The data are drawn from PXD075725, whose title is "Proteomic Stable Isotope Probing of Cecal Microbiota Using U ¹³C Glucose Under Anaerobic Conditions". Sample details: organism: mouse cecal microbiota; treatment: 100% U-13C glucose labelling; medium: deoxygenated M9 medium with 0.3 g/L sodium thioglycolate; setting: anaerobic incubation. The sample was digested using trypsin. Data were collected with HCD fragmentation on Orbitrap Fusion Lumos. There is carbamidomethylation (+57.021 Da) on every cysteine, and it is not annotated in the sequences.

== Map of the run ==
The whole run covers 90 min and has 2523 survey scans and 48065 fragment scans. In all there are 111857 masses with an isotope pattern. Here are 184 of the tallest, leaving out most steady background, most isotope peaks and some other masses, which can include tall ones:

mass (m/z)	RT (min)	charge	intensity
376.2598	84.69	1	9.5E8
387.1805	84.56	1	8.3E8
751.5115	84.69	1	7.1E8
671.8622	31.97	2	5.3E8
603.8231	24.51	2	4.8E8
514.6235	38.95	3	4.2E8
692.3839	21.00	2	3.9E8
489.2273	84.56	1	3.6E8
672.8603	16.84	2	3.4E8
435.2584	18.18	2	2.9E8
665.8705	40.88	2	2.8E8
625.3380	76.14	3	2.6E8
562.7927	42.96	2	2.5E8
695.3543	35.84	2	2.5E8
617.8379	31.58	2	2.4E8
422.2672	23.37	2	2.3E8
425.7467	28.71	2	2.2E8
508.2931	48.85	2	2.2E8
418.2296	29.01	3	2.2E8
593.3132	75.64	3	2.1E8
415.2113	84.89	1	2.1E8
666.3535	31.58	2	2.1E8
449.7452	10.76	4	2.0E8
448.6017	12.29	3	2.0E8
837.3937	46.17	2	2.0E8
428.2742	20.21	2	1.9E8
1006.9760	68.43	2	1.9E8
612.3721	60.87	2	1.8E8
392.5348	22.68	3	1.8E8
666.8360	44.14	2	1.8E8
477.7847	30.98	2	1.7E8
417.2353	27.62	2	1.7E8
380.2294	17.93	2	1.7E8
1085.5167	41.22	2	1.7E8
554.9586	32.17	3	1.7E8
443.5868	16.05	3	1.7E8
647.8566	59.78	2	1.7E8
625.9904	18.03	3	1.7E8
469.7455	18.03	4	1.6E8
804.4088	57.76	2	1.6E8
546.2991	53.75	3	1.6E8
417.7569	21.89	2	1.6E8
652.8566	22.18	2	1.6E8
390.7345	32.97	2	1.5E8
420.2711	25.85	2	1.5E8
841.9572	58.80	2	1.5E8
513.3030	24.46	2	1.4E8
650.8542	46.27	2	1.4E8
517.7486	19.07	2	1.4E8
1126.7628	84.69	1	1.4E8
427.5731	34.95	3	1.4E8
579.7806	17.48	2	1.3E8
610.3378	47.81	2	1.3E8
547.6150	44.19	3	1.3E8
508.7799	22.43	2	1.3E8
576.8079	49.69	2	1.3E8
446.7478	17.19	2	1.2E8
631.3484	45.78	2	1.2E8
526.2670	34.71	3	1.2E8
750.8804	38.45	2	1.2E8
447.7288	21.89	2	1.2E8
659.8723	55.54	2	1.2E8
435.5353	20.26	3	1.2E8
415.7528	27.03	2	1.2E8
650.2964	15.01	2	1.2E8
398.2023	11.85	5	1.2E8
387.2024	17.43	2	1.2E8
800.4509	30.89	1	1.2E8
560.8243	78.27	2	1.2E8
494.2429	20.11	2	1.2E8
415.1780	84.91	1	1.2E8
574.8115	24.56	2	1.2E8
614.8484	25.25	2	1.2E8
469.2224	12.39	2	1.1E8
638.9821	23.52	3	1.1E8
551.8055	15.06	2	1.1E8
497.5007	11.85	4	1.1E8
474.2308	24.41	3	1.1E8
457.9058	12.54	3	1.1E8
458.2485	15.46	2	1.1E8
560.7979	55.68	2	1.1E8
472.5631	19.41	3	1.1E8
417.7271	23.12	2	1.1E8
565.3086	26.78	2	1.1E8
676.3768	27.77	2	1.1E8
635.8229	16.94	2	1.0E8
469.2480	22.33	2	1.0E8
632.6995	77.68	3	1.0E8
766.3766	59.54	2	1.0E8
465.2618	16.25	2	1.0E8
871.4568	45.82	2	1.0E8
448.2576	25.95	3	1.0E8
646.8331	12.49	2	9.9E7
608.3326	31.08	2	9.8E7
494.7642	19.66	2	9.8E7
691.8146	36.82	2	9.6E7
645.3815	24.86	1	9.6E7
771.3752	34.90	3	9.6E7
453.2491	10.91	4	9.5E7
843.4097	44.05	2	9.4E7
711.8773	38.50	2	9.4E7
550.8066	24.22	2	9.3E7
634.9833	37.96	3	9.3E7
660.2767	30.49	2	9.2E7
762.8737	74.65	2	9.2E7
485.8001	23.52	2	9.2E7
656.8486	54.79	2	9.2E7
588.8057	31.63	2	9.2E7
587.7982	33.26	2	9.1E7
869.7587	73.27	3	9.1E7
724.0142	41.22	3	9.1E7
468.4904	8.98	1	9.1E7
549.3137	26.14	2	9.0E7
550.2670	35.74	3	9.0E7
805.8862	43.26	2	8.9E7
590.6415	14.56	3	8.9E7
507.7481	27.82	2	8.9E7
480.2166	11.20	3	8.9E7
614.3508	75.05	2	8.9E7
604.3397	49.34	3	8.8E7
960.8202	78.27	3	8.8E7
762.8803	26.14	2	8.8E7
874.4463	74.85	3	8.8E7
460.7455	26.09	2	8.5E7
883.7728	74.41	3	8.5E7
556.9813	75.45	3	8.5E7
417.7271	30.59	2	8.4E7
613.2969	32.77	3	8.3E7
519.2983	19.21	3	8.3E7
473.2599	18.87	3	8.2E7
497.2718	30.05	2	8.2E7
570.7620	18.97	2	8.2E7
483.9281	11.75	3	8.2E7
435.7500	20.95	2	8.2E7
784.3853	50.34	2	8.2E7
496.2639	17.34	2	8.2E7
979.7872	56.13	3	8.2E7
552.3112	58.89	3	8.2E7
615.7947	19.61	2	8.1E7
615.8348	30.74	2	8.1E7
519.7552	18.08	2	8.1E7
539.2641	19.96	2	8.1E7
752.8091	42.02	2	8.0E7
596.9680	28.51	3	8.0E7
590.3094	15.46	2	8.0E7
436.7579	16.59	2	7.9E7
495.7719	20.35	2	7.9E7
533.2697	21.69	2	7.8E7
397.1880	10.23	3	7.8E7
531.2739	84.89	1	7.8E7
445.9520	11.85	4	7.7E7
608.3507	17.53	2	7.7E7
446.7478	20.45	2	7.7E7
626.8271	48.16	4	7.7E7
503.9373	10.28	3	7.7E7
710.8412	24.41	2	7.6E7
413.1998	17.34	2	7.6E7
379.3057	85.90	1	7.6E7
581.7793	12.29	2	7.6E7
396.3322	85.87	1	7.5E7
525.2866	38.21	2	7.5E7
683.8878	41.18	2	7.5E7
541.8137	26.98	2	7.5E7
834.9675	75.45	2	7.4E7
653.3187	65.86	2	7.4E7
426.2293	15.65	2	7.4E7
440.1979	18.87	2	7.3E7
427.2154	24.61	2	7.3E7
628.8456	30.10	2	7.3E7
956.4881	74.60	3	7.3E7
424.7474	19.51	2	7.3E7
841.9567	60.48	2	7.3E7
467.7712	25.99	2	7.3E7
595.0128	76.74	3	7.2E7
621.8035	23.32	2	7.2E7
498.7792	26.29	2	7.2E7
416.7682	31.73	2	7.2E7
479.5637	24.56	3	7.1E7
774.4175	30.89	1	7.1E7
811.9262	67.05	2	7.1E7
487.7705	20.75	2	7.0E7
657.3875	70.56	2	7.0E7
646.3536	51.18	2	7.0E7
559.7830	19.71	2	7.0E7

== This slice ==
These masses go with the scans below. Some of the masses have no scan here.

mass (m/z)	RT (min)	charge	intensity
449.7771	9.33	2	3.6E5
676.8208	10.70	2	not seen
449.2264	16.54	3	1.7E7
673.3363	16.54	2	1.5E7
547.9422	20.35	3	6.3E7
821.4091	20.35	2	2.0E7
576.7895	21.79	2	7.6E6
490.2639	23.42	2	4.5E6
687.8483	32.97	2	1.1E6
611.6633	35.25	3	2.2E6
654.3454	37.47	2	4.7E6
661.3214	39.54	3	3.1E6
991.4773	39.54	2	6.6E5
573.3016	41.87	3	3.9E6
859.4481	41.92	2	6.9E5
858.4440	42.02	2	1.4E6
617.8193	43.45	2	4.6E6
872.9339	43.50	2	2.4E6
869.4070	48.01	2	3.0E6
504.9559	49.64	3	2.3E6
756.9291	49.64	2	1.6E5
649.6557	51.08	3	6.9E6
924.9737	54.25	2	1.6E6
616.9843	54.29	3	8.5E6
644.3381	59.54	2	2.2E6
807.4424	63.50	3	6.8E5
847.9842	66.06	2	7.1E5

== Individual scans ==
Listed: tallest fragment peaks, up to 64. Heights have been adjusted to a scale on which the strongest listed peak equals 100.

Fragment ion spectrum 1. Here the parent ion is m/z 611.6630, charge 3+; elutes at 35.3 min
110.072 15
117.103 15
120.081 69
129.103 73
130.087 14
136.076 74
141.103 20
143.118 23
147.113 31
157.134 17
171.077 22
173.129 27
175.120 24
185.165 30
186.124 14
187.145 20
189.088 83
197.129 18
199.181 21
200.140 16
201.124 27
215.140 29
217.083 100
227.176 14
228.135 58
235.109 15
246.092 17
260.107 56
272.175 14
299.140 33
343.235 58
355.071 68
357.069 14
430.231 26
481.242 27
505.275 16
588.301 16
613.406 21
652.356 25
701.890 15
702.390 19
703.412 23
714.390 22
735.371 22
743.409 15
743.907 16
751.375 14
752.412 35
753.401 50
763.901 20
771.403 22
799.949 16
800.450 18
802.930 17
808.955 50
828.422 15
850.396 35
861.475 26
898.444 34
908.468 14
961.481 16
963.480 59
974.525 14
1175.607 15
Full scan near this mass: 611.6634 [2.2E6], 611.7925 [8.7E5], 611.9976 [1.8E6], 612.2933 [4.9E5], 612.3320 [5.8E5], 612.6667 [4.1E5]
Labelled peaks:
mz,ion
147.113,y1 +K
343.235,y3 +PV
703.412,y6 +FNV
861.475,y8 +GT
1175.607,y11 +ENA
588.301,y11++
652.356,y12++ +K
701.890,y13++ +V
752.412,y14++ +T
808.955,y15++ +I
217.083,b2 +SE
129.103,y1-H2O
130.087,y1-NH3
743.409,y14-H2O++
743.907,y14-NH3++
799.949,y15-H2O++
800.450,y15-NH3++
189.088,a2
120.081,F immonium
702.390,y13++ M+1
Call: SEITVKENAGTFNVPVK 99%

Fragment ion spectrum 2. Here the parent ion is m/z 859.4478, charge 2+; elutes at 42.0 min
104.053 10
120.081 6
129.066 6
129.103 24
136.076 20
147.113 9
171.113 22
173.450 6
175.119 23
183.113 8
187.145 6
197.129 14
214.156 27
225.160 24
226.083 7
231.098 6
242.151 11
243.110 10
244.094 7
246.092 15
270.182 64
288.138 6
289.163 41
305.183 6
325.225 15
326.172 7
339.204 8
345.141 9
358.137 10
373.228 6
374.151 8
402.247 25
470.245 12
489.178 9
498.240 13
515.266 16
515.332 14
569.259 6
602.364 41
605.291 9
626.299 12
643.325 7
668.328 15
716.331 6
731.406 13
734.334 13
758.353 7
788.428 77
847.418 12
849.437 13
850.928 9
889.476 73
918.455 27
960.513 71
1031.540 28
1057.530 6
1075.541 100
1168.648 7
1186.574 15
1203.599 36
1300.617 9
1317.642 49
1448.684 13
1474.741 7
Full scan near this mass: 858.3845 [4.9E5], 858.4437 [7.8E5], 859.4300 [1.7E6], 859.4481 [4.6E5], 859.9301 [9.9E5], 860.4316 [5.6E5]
Labelled peaks:
mz,ion
147.113,y1 +K
305.183,y3 +SA
605.291,y6 +NAD
734.334,y7 +E
847.418,y8 +I
918.455,y9 +A
1031.540,y10 +I
1474.741,y14
242.151,b2 +QI
129.103,y1-H2O
326.172,b3-NH3
569.259,b5-NH3
668.328,b6-NH3
214.156,a2
849.437,precursor-H2O++
Call: QITENVIAIENADSAK via the M+2 peak 99%

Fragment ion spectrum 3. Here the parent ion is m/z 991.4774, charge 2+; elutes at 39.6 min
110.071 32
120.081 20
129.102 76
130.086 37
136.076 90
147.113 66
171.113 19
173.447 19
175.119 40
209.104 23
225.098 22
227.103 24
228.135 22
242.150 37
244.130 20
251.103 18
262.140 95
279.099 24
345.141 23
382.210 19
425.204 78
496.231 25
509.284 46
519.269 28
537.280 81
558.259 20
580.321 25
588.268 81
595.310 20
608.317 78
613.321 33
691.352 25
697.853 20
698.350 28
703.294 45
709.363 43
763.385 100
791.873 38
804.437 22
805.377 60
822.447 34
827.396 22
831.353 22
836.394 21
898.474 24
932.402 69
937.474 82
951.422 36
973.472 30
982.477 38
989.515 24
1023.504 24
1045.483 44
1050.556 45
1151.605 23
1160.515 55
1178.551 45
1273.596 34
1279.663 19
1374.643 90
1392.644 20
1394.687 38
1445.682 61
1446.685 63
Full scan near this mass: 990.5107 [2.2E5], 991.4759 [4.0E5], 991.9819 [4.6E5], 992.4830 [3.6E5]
Labelled peaks:
mz,ion
147.113,y1 +K
262.140,y2 +D
425.204,y3 +Y
588.268,y4 +Y
703.294,y5 +D
831.353,y6 +Q
932.402,y7 +T
1045.483,y8 +I
1160.515,y9 +D
1273.596,y10 +L
1374.643,y11 +T
1445.682,y12 +A
791.873,y13++ +H
171.113,b2 +LG
242.150,b3 +A
537.280,b6 +ASH
608.317,b7 +A
709.363,b8 +T
822.447,b9 +L
937.474,b10 +D
1050.556,b11 +I
1151.605,b12 +T
1279.663,b13 +Q
1394.687,b14 +D
697.853,b14++
129.102,y1-H2O
130.086,y1-NH3
244.130,y2-H2O
382.210,b5-H2O
519.269,b6-H2O
691.352,b8-H2O
804.437,b9-H2O
509.284,a6
580.321,a7
982.477,precursor-H2O++
209.104,HA internal
225.098,SH internal
251.103,DY-CO internal
279.099,DY internal
345.141,TQD internal
110.071,H immonium
136.076,Y immonium
698.350,b14++ M+1
1446.685,y12 M+1
Call: LGAASHATLDITQDYYDK 99%

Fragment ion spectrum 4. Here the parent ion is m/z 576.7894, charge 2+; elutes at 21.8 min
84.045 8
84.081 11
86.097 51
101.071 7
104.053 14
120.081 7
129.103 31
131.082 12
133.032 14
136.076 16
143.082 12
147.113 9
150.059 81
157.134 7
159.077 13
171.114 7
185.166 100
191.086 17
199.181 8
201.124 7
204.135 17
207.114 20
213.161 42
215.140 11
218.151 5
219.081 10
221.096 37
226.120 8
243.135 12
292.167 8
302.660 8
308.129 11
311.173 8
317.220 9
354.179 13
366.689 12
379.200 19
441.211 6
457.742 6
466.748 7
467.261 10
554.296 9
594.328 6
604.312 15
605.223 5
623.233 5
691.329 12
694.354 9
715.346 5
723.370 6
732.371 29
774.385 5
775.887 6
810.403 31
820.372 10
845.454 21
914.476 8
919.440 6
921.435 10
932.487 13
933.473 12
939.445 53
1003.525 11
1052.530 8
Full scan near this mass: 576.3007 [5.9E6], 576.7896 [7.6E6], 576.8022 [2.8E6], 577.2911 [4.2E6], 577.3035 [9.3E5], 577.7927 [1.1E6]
Labelled peaks:
mz,ion
150.059,y1 +M
221.096,y2 +A
308.129,y3 +S
774.385,y7
292.167,b2 +KY
379.200,b3 +S
604.312,b5 +PQ
302.660,b5++
732.371,b6 +Q
366.689,b6++
845.454,b7 +L
932.487,b8 +S
466.748,b8++
1003.525,b9 +A
715.346,b6-NH3
914.476,b8-H2O
457.742,b8-H2O++
354.179,PQQ internal
441.211,SPQQ internal
467.261,PQQL internal
554.296,PQQLS internal
84.045,Q-NH3 immonium
84.081,K-NH3 immonium
86.097,L/I immonium
101.071,Q immonium
104.053,M immonium
136.076,Y immonium
Call: KYSPQQLSAM 99%

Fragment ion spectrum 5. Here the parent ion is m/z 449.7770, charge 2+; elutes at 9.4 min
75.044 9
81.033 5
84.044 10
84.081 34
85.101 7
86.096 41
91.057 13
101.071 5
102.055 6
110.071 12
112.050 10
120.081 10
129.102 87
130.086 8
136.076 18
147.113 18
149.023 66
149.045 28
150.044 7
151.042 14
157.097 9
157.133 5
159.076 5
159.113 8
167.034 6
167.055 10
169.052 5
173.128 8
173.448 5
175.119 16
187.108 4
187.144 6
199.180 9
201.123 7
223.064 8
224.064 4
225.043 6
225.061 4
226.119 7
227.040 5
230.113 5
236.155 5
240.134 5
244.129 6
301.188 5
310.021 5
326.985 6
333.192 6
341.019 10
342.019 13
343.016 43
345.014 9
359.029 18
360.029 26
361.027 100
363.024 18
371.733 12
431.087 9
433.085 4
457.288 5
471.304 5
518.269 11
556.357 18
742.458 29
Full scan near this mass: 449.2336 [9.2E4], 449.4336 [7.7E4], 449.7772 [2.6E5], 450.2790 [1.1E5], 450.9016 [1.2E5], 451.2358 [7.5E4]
Labelled peaks:
mz,ion
147.113,y1 +K
301.188,y3 +PG
457.288,y4 +R
556.357,y5 +V
742.458,y7 +SV
371.733,y7++
157.097,b2 +GV
244.129,b3 +S
130.086,y1-NH3
187.108,y2-NH3
226.119,b3-H2O
129.102,a2
84.081,K-NH3 immonium
Call: GVSVVRPGK 99%

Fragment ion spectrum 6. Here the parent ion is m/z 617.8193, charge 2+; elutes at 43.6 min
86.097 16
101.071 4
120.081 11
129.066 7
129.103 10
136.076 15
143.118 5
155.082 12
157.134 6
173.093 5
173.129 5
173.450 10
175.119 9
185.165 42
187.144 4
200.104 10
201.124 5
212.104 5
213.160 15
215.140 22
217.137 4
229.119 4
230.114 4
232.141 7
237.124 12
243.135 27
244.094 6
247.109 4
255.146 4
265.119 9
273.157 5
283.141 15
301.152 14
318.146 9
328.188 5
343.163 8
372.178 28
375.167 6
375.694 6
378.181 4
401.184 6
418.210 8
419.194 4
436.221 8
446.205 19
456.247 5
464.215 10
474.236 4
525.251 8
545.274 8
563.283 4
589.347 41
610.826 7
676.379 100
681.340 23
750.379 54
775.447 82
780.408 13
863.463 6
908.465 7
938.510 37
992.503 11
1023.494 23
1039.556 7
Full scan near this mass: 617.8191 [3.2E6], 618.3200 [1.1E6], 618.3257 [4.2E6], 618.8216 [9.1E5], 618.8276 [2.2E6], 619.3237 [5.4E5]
Labelled peaks:
mz,ion
175.119,y1 +R
750.379,y6
375.694,y6++
863.463,y7 +L
992.503,y8 +E
243.135,b2 +LE
372.178,b3 +E
215.140,a2
86.097,L/I immonium
120.081,F immonium
Call: LEELPFTTER 90%
Probably mixed in: VLDGAVGVFCAK, 2+, precursor 618.33. Ions: b2 213.160, b3 328.188, y3 378.181, b5 456.247, y4 525.251, y6 681.340, y7 780.408, y9 908.465, y10 1023.494

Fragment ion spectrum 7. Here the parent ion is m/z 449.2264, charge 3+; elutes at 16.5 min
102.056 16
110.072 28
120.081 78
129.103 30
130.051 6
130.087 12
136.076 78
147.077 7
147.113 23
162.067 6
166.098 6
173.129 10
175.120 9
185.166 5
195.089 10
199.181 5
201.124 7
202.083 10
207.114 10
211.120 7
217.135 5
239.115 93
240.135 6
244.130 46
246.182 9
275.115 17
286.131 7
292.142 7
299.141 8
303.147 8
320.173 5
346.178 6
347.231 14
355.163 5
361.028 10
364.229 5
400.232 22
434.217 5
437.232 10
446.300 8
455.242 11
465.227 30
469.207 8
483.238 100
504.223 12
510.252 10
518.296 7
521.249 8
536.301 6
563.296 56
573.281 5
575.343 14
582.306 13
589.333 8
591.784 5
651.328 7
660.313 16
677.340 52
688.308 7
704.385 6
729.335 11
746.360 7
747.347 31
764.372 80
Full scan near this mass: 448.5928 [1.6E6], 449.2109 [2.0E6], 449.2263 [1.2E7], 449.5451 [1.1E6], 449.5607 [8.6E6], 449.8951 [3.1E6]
Labelled peaks:
mz,ion
147.077,y1 +Q
244.130,y2 +P
400.232,y3 +R
563.296,y4 +Y
677.340,y5 +N
764.372,y6 +S
239.115,b2 +HT
483.238,b4 +PF
582.306,b5 +V
130.051,y1-NH3
660.313,y5-NH3
746.360,y6-H2O
747.347,y6-NH3
465.227,b4-H2O
651.328,b6-H2O
211.120,a2
455.242,a4
202.083,SN internal
320.173,YR internal
346.178,TPF internal
434.217,NYR internal
521.249,SNYR internal
110.072,H immonium
120.081,F immonium
136.076,Y immonium
Call: HTPFVSNYRPQ 99%

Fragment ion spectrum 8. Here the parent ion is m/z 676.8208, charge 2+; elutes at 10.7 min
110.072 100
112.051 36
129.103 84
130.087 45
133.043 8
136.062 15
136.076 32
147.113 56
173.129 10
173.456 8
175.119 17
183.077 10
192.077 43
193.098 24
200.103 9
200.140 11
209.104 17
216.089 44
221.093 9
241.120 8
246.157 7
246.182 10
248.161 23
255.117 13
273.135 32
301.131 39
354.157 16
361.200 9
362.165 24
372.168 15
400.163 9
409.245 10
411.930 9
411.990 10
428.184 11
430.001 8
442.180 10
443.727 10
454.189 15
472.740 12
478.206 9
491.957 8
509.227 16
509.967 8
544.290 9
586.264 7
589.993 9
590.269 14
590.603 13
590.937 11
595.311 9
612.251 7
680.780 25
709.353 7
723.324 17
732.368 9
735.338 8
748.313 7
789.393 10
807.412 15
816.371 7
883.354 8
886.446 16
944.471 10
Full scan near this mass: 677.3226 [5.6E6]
Labelled peaks:
mz,ion
147.113,y1 +K
248.161,y2 +T
807.412,y7
944.471,y8 +H
472.740,y8++
221.093,b2 +GY
129.103,y1-H2O
130.087,y1-NH3
193.098,a2
110.072,H immonium
136.076,Y immonium
Call: GYSTHESETLTK 90%

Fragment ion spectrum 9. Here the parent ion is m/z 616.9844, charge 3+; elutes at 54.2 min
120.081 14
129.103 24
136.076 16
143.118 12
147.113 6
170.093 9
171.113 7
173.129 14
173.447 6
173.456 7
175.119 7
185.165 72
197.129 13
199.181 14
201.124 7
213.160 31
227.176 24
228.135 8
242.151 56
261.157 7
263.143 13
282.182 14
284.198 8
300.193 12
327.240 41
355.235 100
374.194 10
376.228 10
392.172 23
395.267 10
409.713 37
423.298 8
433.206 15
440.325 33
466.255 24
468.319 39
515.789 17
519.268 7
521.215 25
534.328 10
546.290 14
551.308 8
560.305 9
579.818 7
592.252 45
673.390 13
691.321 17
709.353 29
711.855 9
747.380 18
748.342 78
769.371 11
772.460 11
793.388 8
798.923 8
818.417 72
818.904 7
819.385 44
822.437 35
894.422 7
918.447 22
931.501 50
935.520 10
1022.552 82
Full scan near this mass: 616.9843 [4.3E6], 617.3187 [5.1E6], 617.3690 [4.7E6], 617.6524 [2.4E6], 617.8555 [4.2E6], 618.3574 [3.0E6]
Labelled peaks:
mz,ion
175.119,y1 +R
392.172,y3 +GC
521.215,y4 +E
592.252,y5 +A
691.321,y6 +V
748.342,y7 +G
819.385,y8 +A
918.447,y9 +V
519.268,b5
747.380,b7 +VE
374.194,b7++
818.417,b8 +A
409.713,b8++
931.501,b9 +I
466.255,b9++
515.789,b10++ +V
551.308,b11++ +A
579.818,b12++ +G
228.135,VAG internal
284.198,AIV internal
355.235,AIVA internal
Call: NHPAVVEAIVAGVAEGCR 99%
Probably mixed in: LVSILYIGDNK, 2+, precursor 617.86. Ions: y1 147.113, b2 213.160, y2 261.157, b3 300.193, y4 433.206, y5 546.290, y6 709.353, y7 822.437, y8 935.520, y9 1022.552

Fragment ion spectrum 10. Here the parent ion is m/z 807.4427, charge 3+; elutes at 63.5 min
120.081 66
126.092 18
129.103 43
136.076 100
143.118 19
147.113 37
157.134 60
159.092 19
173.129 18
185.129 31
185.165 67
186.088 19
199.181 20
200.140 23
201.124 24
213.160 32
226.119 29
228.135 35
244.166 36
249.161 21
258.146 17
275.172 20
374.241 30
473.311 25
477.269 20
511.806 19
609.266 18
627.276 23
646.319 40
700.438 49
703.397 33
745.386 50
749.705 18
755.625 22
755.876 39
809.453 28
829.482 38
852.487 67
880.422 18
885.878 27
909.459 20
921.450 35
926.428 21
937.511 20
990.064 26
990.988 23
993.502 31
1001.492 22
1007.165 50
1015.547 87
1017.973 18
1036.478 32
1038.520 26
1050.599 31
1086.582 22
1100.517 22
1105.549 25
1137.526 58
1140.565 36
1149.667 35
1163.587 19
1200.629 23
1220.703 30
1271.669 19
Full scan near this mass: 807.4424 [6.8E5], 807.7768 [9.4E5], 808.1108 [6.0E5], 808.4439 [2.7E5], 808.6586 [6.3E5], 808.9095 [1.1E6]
Labelled peaks:
mz,ion
147.113,y1 +K
275.172,y2 +Q
374.241,y3 +V
473.311,y4 +V
700.438,y7 +GAV
829.482,y8 +E
1015.547,y10 +GE
1086.582,y11 +A
1200.629,y12 +N
1271.669,y13 +A
185.129,b2 +AI
809.453,b7
937.511,b8 +Q
1050.599,b9 +I
1149.667,b10 +V
1220.703,b11 +A
703.397,b13++ +NA
129.103,y1-H2O
258.146,y2-NH3
157.134,a2
228.135,GAV internal
Call: AIEEPLRQIVANAGEEGAVVVQK 99%

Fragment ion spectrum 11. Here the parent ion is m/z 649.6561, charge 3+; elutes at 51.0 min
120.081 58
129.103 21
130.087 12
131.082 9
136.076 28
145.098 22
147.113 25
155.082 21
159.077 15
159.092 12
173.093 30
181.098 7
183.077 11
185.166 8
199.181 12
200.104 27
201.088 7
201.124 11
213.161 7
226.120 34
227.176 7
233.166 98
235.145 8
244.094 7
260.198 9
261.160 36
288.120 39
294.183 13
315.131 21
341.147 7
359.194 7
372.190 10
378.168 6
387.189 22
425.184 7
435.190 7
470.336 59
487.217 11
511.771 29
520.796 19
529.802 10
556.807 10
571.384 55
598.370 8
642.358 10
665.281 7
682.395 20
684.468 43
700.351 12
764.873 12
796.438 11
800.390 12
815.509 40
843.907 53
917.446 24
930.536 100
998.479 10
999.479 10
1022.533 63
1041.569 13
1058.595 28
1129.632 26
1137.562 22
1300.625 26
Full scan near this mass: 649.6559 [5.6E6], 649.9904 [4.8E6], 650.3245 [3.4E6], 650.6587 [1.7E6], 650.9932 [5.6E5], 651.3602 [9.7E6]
Labelled peaks:
mz,ion
147.113,y1 +K
294.183,y2 +F
682.395,y5 +PYK
796.438,y6 +N
1022.533,y8 +PE
511.771,y8++
1137.562,y9 +D
1300.625,y10 +Y
700.351,y11++ +V
764.873,y12++ +E
800.390,y13++ +A
843.907,y14++ +S
917.446,y15++ +F
261.160,b2 +IF
129.103,y1-H2O
130.087,y1-NH3
233.166,a2
288.120,SAE internal
341.147,PEN internal
378.168,VYD internal
387.189,SAEV internal
435.190,FSAE internal
120.081,F immonium
136.076,Y immonium
Call: IFSAEVYDPENPYKFK 99%

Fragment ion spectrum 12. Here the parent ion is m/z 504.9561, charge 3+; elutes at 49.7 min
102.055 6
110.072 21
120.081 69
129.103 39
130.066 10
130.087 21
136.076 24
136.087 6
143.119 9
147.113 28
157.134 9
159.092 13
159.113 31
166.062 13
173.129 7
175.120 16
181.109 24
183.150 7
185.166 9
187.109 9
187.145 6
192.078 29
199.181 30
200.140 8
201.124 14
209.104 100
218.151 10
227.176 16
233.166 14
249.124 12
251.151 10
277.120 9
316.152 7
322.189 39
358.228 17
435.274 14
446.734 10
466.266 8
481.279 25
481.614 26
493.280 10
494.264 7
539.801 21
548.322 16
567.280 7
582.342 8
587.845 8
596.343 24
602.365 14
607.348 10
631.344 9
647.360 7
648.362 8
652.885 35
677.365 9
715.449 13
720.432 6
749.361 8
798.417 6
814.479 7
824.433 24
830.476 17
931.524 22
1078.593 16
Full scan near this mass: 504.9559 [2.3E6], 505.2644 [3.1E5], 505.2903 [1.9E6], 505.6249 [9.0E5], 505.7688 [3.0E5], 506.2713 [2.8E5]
Labelled peaks:
mz,ion
147.113,y1 +K
218.151,y2 +A
602.365,y5 +DRL
715.449,y6 +L
358.228,y6++
830.476,y7 +D
931.524,y8 +T
466.266,y8++
1078.593,y9 +F
539.801,y9++
596.343,y10++ +L
652.885,y11++ +L
481.279,y12+++ +H
209.104,b2 +AH
322.189,b3 +L
435.274,b4 +L
582.342,b5 +F
798.417,b7 +TD
648.362,b11++
129.103,y1-H2O
130.087,y1-NH3
200.140,y2-H2O
201.124,y2-NH3
181.109,a2
199.181,LL-CO internal
227.176,LL internal
249.124,FT internal
251.151,HL internal
110.072,H immonium
120.081,F immonium
481.614,y12+++ M+1
Call: AHLLFTDLDRLAK 99%

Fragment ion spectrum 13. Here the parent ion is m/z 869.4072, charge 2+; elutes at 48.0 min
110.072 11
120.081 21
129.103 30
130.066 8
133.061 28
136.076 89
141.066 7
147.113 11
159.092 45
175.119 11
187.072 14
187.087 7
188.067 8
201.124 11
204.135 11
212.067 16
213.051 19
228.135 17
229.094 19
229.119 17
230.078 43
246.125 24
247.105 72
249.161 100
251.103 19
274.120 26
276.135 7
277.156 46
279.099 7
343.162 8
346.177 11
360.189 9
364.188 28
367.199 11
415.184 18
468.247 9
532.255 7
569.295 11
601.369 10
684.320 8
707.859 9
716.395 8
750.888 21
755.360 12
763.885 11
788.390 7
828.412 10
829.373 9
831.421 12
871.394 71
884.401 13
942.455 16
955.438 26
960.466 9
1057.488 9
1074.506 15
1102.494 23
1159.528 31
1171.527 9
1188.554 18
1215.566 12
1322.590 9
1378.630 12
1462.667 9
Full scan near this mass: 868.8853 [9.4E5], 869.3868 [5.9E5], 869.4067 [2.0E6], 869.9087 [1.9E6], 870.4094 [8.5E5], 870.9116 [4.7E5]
Labelled peaks:
mz,ion
133.061,y1 +N
247.105,y2 +N
360.189,y3 +I
601.369,y5 +KL
716.395,y6 +D
831.421,y7 +D
960.466,y8 +E
1074.506,y9 +N
1188.554,y10 +N
277.156,b2 +LY
364.188,b3 +S
1378.630,b11
229.094,y2-H2O
230.078,y2-NH3
343.162,y3-NH3
942.455,y8-H2O
1057.488,y9-NH3
1171.527,y10-NH3
346.177,b3-H2O
532.255,b4-H2O
249.161,a2
228.135,IN internal
246.125,SW-CO internal
251.103,YS internal
274.120,SW internal
136.076,Y immonium
159.092,W immonium
Call: LYSWNNEDDKLINN 99%
Probably mixed in: ADIDYGFAEADTTYGK, 2+, precursor 868.89. Ions: y1 147.113, b2 187.072, y2 204.135, y3 367.199, b4 415.184, y4 468.247, y5 569.295, y6 684.320, y7 755.360, y8 884.401, y9 955.438, y11 1159.528, y12 1322.590

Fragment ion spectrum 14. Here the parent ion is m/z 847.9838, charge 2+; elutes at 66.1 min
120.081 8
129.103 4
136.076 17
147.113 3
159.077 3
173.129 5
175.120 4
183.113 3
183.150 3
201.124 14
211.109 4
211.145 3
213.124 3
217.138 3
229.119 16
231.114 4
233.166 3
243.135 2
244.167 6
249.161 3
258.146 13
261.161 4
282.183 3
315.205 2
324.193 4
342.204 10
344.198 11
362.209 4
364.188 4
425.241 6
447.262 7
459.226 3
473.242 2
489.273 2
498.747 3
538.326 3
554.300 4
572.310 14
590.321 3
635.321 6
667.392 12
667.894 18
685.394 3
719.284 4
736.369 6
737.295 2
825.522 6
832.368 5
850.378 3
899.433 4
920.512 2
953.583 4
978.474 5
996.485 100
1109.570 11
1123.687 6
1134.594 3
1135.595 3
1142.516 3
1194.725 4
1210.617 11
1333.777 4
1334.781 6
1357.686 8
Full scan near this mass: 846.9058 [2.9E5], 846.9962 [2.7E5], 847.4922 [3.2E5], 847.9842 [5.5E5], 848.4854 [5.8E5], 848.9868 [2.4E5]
Labelled peaks:
mz,ion
175.120,y1 +R
825.522,y7
953.583,y8 +Q
1123.687,y10 +GI
1194.725,y11 +A
217.138,a2
Call: MLQQAGIQPDILVLR 80%

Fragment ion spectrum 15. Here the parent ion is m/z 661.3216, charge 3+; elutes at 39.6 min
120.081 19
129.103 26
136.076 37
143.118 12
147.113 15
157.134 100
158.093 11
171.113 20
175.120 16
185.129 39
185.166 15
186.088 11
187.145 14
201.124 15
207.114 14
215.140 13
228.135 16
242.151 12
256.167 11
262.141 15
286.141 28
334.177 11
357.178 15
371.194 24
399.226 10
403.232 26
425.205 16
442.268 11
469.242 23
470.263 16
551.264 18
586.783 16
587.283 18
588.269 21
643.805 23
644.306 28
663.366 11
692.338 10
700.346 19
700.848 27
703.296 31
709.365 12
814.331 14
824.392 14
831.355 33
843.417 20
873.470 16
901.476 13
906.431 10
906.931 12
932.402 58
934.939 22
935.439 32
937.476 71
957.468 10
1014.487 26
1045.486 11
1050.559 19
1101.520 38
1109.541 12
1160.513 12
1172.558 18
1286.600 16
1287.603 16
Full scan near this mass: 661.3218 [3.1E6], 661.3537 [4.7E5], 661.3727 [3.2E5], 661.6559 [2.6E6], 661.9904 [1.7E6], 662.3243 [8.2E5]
The same neutral mass as scan 3, at another charge and at about the same time. Recurring here: scan 3's y2, y3, y4, y5, y6, y7, y8 and y9.
Labelled peaks:
mz,ion
147.113,y1 +K
262.141,y2 +D
425.205,y3 +Y
588.269,y4 +Y
703.296,y5 +D
831.355,y6 +Q
932.402,y7 +T
1045.486,y8 +I
1160.513,y9 +D
906.431,y16++
934.939,y17++ +G
171.113,b2 +LG
242.151,b3 +A
709.365,b8
937.476,b10 +LD
469.242,b10++
1050.559,b11 +I
129.103,y1-H2O
814.331,y6-NH3
143.118,a2
136.076,Y immonium
906.931,y16++ M+1
935.439,y17++ M+1
Call: LGAASHATLDITQDYYDK 99%

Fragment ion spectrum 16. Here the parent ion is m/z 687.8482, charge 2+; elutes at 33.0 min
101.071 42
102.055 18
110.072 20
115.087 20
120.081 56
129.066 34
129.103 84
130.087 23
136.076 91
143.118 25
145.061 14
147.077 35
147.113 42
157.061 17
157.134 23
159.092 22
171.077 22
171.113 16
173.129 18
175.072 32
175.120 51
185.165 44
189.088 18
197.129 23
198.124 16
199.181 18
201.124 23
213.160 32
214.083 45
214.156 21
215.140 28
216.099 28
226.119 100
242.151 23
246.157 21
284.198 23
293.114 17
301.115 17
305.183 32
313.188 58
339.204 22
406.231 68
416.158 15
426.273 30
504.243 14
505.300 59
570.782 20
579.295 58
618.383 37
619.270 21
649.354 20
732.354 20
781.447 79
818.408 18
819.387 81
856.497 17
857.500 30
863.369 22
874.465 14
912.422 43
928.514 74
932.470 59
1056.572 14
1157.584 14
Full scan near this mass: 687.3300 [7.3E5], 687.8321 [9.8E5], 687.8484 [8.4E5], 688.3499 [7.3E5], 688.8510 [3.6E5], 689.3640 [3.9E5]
Labelled peaks:
mz,ion
147.113,y1 +K
305.183,y3 +GT
406.231,y4 +T
505.300,y5 +V
618.383,y6 +I
781.447,y7 +Y
928.514,y8 +F
1056.572,y9 +Q
175.072,b2 +SS
129.103,y1-H2O
130.087,y1-NH3
157.061,b2-H2O
214.083,b3-H2O
301.115,b4-H2O
147.077,a2
101.071,Q immonium
120.081,F immonium
136.076,Y immonium
Call: SSGSQFYIVTGTK 99%

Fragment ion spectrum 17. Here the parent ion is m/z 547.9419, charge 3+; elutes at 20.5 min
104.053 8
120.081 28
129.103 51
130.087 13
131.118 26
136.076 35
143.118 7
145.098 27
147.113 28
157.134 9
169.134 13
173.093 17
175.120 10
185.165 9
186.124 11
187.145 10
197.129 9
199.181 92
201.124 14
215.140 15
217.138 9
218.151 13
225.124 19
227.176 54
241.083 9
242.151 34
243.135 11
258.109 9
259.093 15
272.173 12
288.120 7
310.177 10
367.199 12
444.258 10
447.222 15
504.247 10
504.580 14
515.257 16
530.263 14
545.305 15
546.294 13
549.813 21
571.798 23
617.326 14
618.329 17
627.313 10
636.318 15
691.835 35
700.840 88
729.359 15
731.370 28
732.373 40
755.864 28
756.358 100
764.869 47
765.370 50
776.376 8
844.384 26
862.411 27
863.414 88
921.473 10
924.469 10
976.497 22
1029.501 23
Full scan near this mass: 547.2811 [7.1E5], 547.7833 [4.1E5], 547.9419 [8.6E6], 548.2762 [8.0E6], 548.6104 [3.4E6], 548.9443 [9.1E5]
Labelled peaks:
mz,ion
147.113,y1 +K
310.177,y2 +Y
367.199,y3 +G
530.263,y4 +Y
729.359,y6 +AQ
844.384,y7 +D
1029.501,y9 +GK
515.257,y9++
571.798,y10++ +L
636.318,y11++ +E
700.840,y12++ +E
764.869,y13++ +Q
242.151,b2 +IQ
129.103,y1-H2O
130.087,y1-NH3
627.313,y11-H2O++
691.835,y12-H2O++
755.864,y13-H2O++
756.358,y13-NH3++
225.124,b2-NH3
136.076,Y immonium
765.370,y13++ M+1
Call: IQEELGKDAQYGYK 99%

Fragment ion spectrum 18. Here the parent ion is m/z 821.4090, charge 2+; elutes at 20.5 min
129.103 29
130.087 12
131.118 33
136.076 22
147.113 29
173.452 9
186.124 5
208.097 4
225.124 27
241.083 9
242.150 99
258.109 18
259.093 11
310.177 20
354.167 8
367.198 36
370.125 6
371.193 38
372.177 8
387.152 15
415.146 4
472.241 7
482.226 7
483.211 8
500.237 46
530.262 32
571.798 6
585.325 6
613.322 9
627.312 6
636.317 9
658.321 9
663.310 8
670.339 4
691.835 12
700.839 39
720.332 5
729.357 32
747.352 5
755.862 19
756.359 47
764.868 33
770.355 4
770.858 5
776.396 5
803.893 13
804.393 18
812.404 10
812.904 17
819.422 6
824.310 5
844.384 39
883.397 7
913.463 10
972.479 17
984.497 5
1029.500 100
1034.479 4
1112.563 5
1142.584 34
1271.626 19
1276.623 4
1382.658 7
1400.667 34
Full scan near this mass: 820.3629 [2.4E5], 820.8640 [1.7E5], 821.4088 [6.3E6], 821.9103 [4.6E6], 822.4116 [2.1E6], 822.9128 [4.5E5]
Same neutral mass as scan 17, in a different charge state and at about the same time. Recurring here: scan 17's y4, y6, y7, y9, y10++, y11++, y12++ and y13++.
Labelled peaks:
mz,ion
147.113,y1 +K
310.177,y2 +Y
367.198,y3 +G
530.262,y4 +Y
658.321,y5 +Q
729.357,y6 +A
844.384,y7 +D
972.479,y8 +K
1029.500,y9 +G
1142.584,y10 +L
571.798,y10++
1271.626,y11 +E
636.317,y11++
1400.667,y12 +E
700.839,y12++
764.868,y13++ +Q
242.150,b2 +IQ
371.193,b3 +E
500.237,b4 +E
613.322,b5 +L
670.339,b6 +G
913.463,b8 +KD
984.497,b9 +A
1112.563,b10 +Q
129.103,y1-H2O
130.087,y1-NH3
627.312,y11-H2O++
1382.658,y12-H2O
691.835,y12-H2O++
755.862,y13-H2O++
756.359,y13-NH3++
225.124,b2-NH3
354.167,b3-NH3
482.226,b4-H2O
483.211,b4-NH3
472.241,a4
585.325,a5
812.404,precursor-H2O++
812.904,precursor-NH3++
186.124,GK internal
241.083,EE-H2O internal
258.109,QE internal
259.093,EE internal
372.177,EEL internal
387.152,QEE internal
136.076,Y immonium
Call: IQEELGKDAQYGYK 99%

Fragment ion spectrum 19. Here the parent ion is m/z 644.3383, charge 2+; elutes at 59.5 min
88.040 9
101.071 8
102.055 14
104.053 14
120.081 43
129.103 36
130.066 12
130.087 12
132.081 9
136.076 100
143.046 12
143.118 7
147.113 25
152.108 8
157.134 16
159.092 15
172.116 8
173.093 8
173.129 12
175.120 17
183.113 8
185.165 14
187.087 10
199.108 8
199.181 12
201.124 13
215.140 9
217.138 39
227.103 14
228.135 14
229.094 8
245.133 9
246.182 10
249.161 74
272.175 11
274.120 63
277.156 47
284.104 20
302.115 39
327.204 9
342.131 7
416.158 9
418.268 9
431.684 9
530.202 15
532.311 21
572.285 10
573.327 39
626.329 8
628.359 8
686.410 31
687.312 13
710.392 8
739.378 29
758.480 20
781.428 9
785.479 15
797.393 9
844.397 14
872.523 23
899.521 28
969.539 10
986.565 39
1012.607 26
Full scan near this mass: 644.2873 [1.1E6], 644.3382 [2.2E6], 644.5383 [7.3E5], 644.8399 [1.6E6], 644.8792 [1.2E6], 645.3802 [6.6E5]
Labelled peaks:
mz,ion
147.113,y1 +K
246.182,y2 +V
418.268,y4 +TA
532.311,y5 +N
758.480,y7 +IL
872.523,y8 +N
986.565,y9 +N
302.115,b2 +DW
416.158,b3 +N
530.202,b4 +N
129.103,y1-H2O
130.087,y1-NH3
969.539,y9-NH3
284.104,b2-H2O
88.040,a1
274.120,a2
159.092,W immonium
Call: DWNNILNTAVK 99%

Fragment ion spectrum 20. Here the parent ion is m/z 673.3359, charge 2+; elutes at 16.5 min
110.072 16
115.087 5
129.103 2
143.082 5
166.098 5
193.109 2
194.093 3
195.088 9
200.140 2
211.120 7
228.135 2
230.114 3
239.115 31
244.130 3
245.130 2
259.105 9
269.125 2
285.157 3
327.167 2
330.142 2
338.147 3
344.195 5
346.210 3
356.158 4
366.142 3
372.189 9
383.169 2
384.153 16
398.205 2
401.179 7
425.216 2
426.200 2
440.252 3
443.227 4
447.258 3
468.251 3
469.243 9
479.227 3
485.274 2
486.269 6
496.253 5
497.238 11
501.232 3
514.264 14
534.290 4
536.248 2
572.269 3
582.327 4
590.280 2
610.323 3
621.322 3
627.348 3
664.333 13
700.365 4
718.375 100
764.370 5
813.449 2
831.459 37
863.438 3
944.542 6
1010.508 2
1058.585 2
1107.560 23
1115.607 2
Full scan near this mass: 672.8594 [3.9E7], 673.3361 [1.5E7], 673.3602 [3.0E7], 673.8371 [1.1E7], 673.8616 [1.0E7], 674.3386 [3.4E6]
The same neutral mass as scan 7, in a different charge state and at about the same time. Recurring here: scan 7's b2, y2 and y6.
Labelled peaks:
mz,ion
244.130,y2 +PQ
764.370,y6
863.438,y7 +V
1010.508,y8 +F
1107.560,y9 +P
239.115,b2 +HT
211.120,a2
664.333,precursor-H2O++
110.072,H immonium
Call: HTPFVSNYRPQ 99%

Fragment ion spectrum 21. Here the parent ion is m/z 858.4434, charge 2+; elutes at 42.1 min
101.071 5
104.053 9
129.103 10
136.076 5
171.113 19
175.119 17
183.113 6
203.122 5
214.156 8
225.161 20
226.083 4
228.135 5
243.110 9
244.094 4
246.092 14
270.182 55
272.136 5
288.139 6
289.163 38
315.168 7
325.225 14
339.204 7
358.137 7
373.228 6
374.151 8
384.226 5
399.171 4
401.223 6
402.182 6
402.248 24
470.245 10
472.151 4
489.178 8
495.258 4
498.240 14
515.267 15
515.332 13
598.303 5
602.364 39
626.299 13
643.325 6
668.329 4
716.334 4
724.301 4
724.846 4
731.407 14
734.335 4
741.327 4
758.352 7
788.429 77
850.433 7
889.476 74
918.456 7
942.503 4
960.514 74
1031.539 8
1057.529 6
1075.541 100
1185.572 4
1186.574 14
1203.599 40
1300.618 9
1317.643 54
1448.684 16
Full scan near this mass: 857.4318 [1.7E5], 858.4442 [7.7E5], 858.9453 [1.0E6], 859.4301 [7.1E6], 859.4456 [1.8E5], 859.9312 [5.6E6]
Labelled peaks:
mz,ion
734.335,y7
918.456,y9 +AI
1031.539,y10 +I
129.103,y1-H2O
716.334,y7-H2O
668.329,b6-NH3
101.071,a1
214.156,a2
Call: QITENVIAIENADSAK 55%

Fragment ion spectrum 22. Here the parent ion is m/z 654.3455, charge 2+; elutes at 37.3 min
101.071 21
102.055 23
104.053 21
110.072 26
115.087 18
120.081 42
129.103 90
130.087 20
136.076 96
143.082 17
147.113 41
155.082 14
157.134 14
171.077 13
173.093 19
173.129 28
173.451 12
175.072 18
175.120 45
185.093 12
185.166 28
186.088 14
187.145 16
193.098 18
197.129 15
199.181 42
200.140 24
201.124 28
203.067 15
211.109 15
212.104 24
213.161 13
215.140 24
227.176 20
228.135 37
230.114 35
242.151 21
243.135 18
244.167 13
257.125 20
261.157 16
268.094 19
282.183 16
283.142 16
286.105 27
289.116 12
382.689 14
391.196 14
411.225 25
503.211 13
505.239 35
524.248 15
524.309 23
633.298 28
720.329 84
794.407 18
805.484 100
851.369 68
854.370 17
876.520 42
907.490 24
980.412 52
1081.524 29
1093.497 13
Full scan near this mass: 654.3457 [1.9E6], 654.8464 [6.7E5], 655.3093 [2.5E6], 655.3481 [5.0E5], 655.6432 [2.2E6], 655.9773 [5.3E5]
Labelled peaks:
mz,ion
147.113,y1 +K
411.225,y3 +TY
524.309,y4 +L
805.484,y7 +PAI
876.520,y8 +A
203.067,b2 +DS
503.211,b5 +TQA
129.103,y1-H2O
130.087,y1-NH3
286.105,b3-H2O
175.072,a2
282.183,PAI internal
101.071,Q immonium
136.076,Y immonium
Call: DSTQAPAILTYK 99%
Probably mixed in: AANAGGVATSALEMSQNSER, 3+, precursor 655.31. Ions: b2 143.082, y1 175.120, b3 257.125, y3 391.196, y4 505.239, y5 633.298, y6 720.329, y7 851.369, y8 980.412, y9 1093.497

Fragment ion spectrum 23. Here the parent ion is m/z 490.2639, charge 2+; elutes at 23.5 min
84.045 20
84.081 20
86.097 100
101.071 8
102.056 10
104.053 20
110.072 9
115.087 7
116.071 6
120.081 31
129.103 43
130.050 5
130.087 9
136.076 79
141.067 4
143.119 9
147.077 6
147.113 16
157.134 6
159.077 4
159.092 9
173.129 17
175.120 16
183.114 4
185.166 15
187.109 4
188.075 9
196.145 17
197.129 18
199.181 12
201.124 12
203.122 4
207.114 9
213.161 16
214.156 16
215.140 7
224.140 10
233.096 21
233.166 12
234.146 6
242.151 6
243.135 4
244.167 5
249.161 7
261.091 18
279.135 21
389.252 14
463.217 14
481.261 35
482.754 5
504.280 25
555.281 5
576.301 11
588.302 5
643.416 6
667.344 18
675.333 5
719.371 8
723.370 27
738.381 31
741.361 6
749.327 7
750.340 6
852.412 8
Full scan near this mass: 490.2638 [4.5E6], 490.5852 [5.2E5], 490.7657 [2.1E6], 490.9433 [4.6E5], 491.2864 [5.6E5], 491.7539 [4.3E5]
Labelled peaks:
mz,ion
175.120,y1 +R
389.252,y3 +TI
504.280,y4 +D
667.344,y5 +Y
738.381,y6 +A
242.151,b2 +QL
224.140,b2-H2O
101.071,a1
214.156,a2
481.261,precursor-H2O++
84.045,Q-NH3 immonium
86.097,L/I immonium
136.076,Y immonium
Call: QLAYDTIR 99%

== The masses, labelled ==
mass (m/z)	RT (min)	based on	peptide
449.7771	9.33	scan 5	GVSVVRPGK
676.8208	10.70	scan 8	GYSTHESETLTK
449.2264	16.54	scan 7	HTPFVSNYRPQ
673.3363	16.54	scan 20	HTPFVSNYRPQ
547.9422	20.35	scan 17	IQEELGKDAQYGYK
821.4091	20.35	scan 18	IQEELGKDAQYGYK
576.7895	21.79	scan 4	KYSPQQLSAM
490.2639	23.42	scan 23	QLAYDTIR
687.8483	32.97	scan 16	SSGSQFYIVTGTK
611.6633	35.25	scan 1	SEITVKENAGTFNVPVK
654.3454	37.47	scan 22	DSTQAPAILTYK
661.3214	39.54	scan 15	LGAASHATLDITQDYYDK
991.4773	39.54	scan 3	LGAASHATLDITQDYYDK
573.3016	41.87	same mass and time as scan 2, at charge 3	QITENVIAIENADSAK via the M+2 peak
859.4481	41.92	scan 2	QITENVIAIENADSAK via the M+2 peak
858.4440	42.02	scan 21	QITENVIAIENADSAK (uncertain)
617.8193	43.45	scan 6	LEELPFTTER
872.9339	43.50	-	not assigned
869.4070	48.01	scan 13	LYSWNNEDDKLINN
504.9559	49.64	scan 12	AHLLFTDLDRLAK
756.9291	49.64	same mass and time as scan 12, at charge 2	AHLLFTDLDRLAK
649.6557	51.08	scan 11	IFSAEVYDPENPYKFK
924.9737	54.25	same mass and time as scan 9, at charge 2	NHPAVVEAIVAGVAEGCR
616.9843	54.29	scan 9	NHPAVVEAIVAGVAEGCR
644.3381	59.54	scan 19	DWNNILNTAVK
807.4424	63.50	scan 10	AIEEPLRQIVANAGEEGAVVVQK
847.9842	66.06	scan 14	MLQQAGIQPDILVLR (uncertain)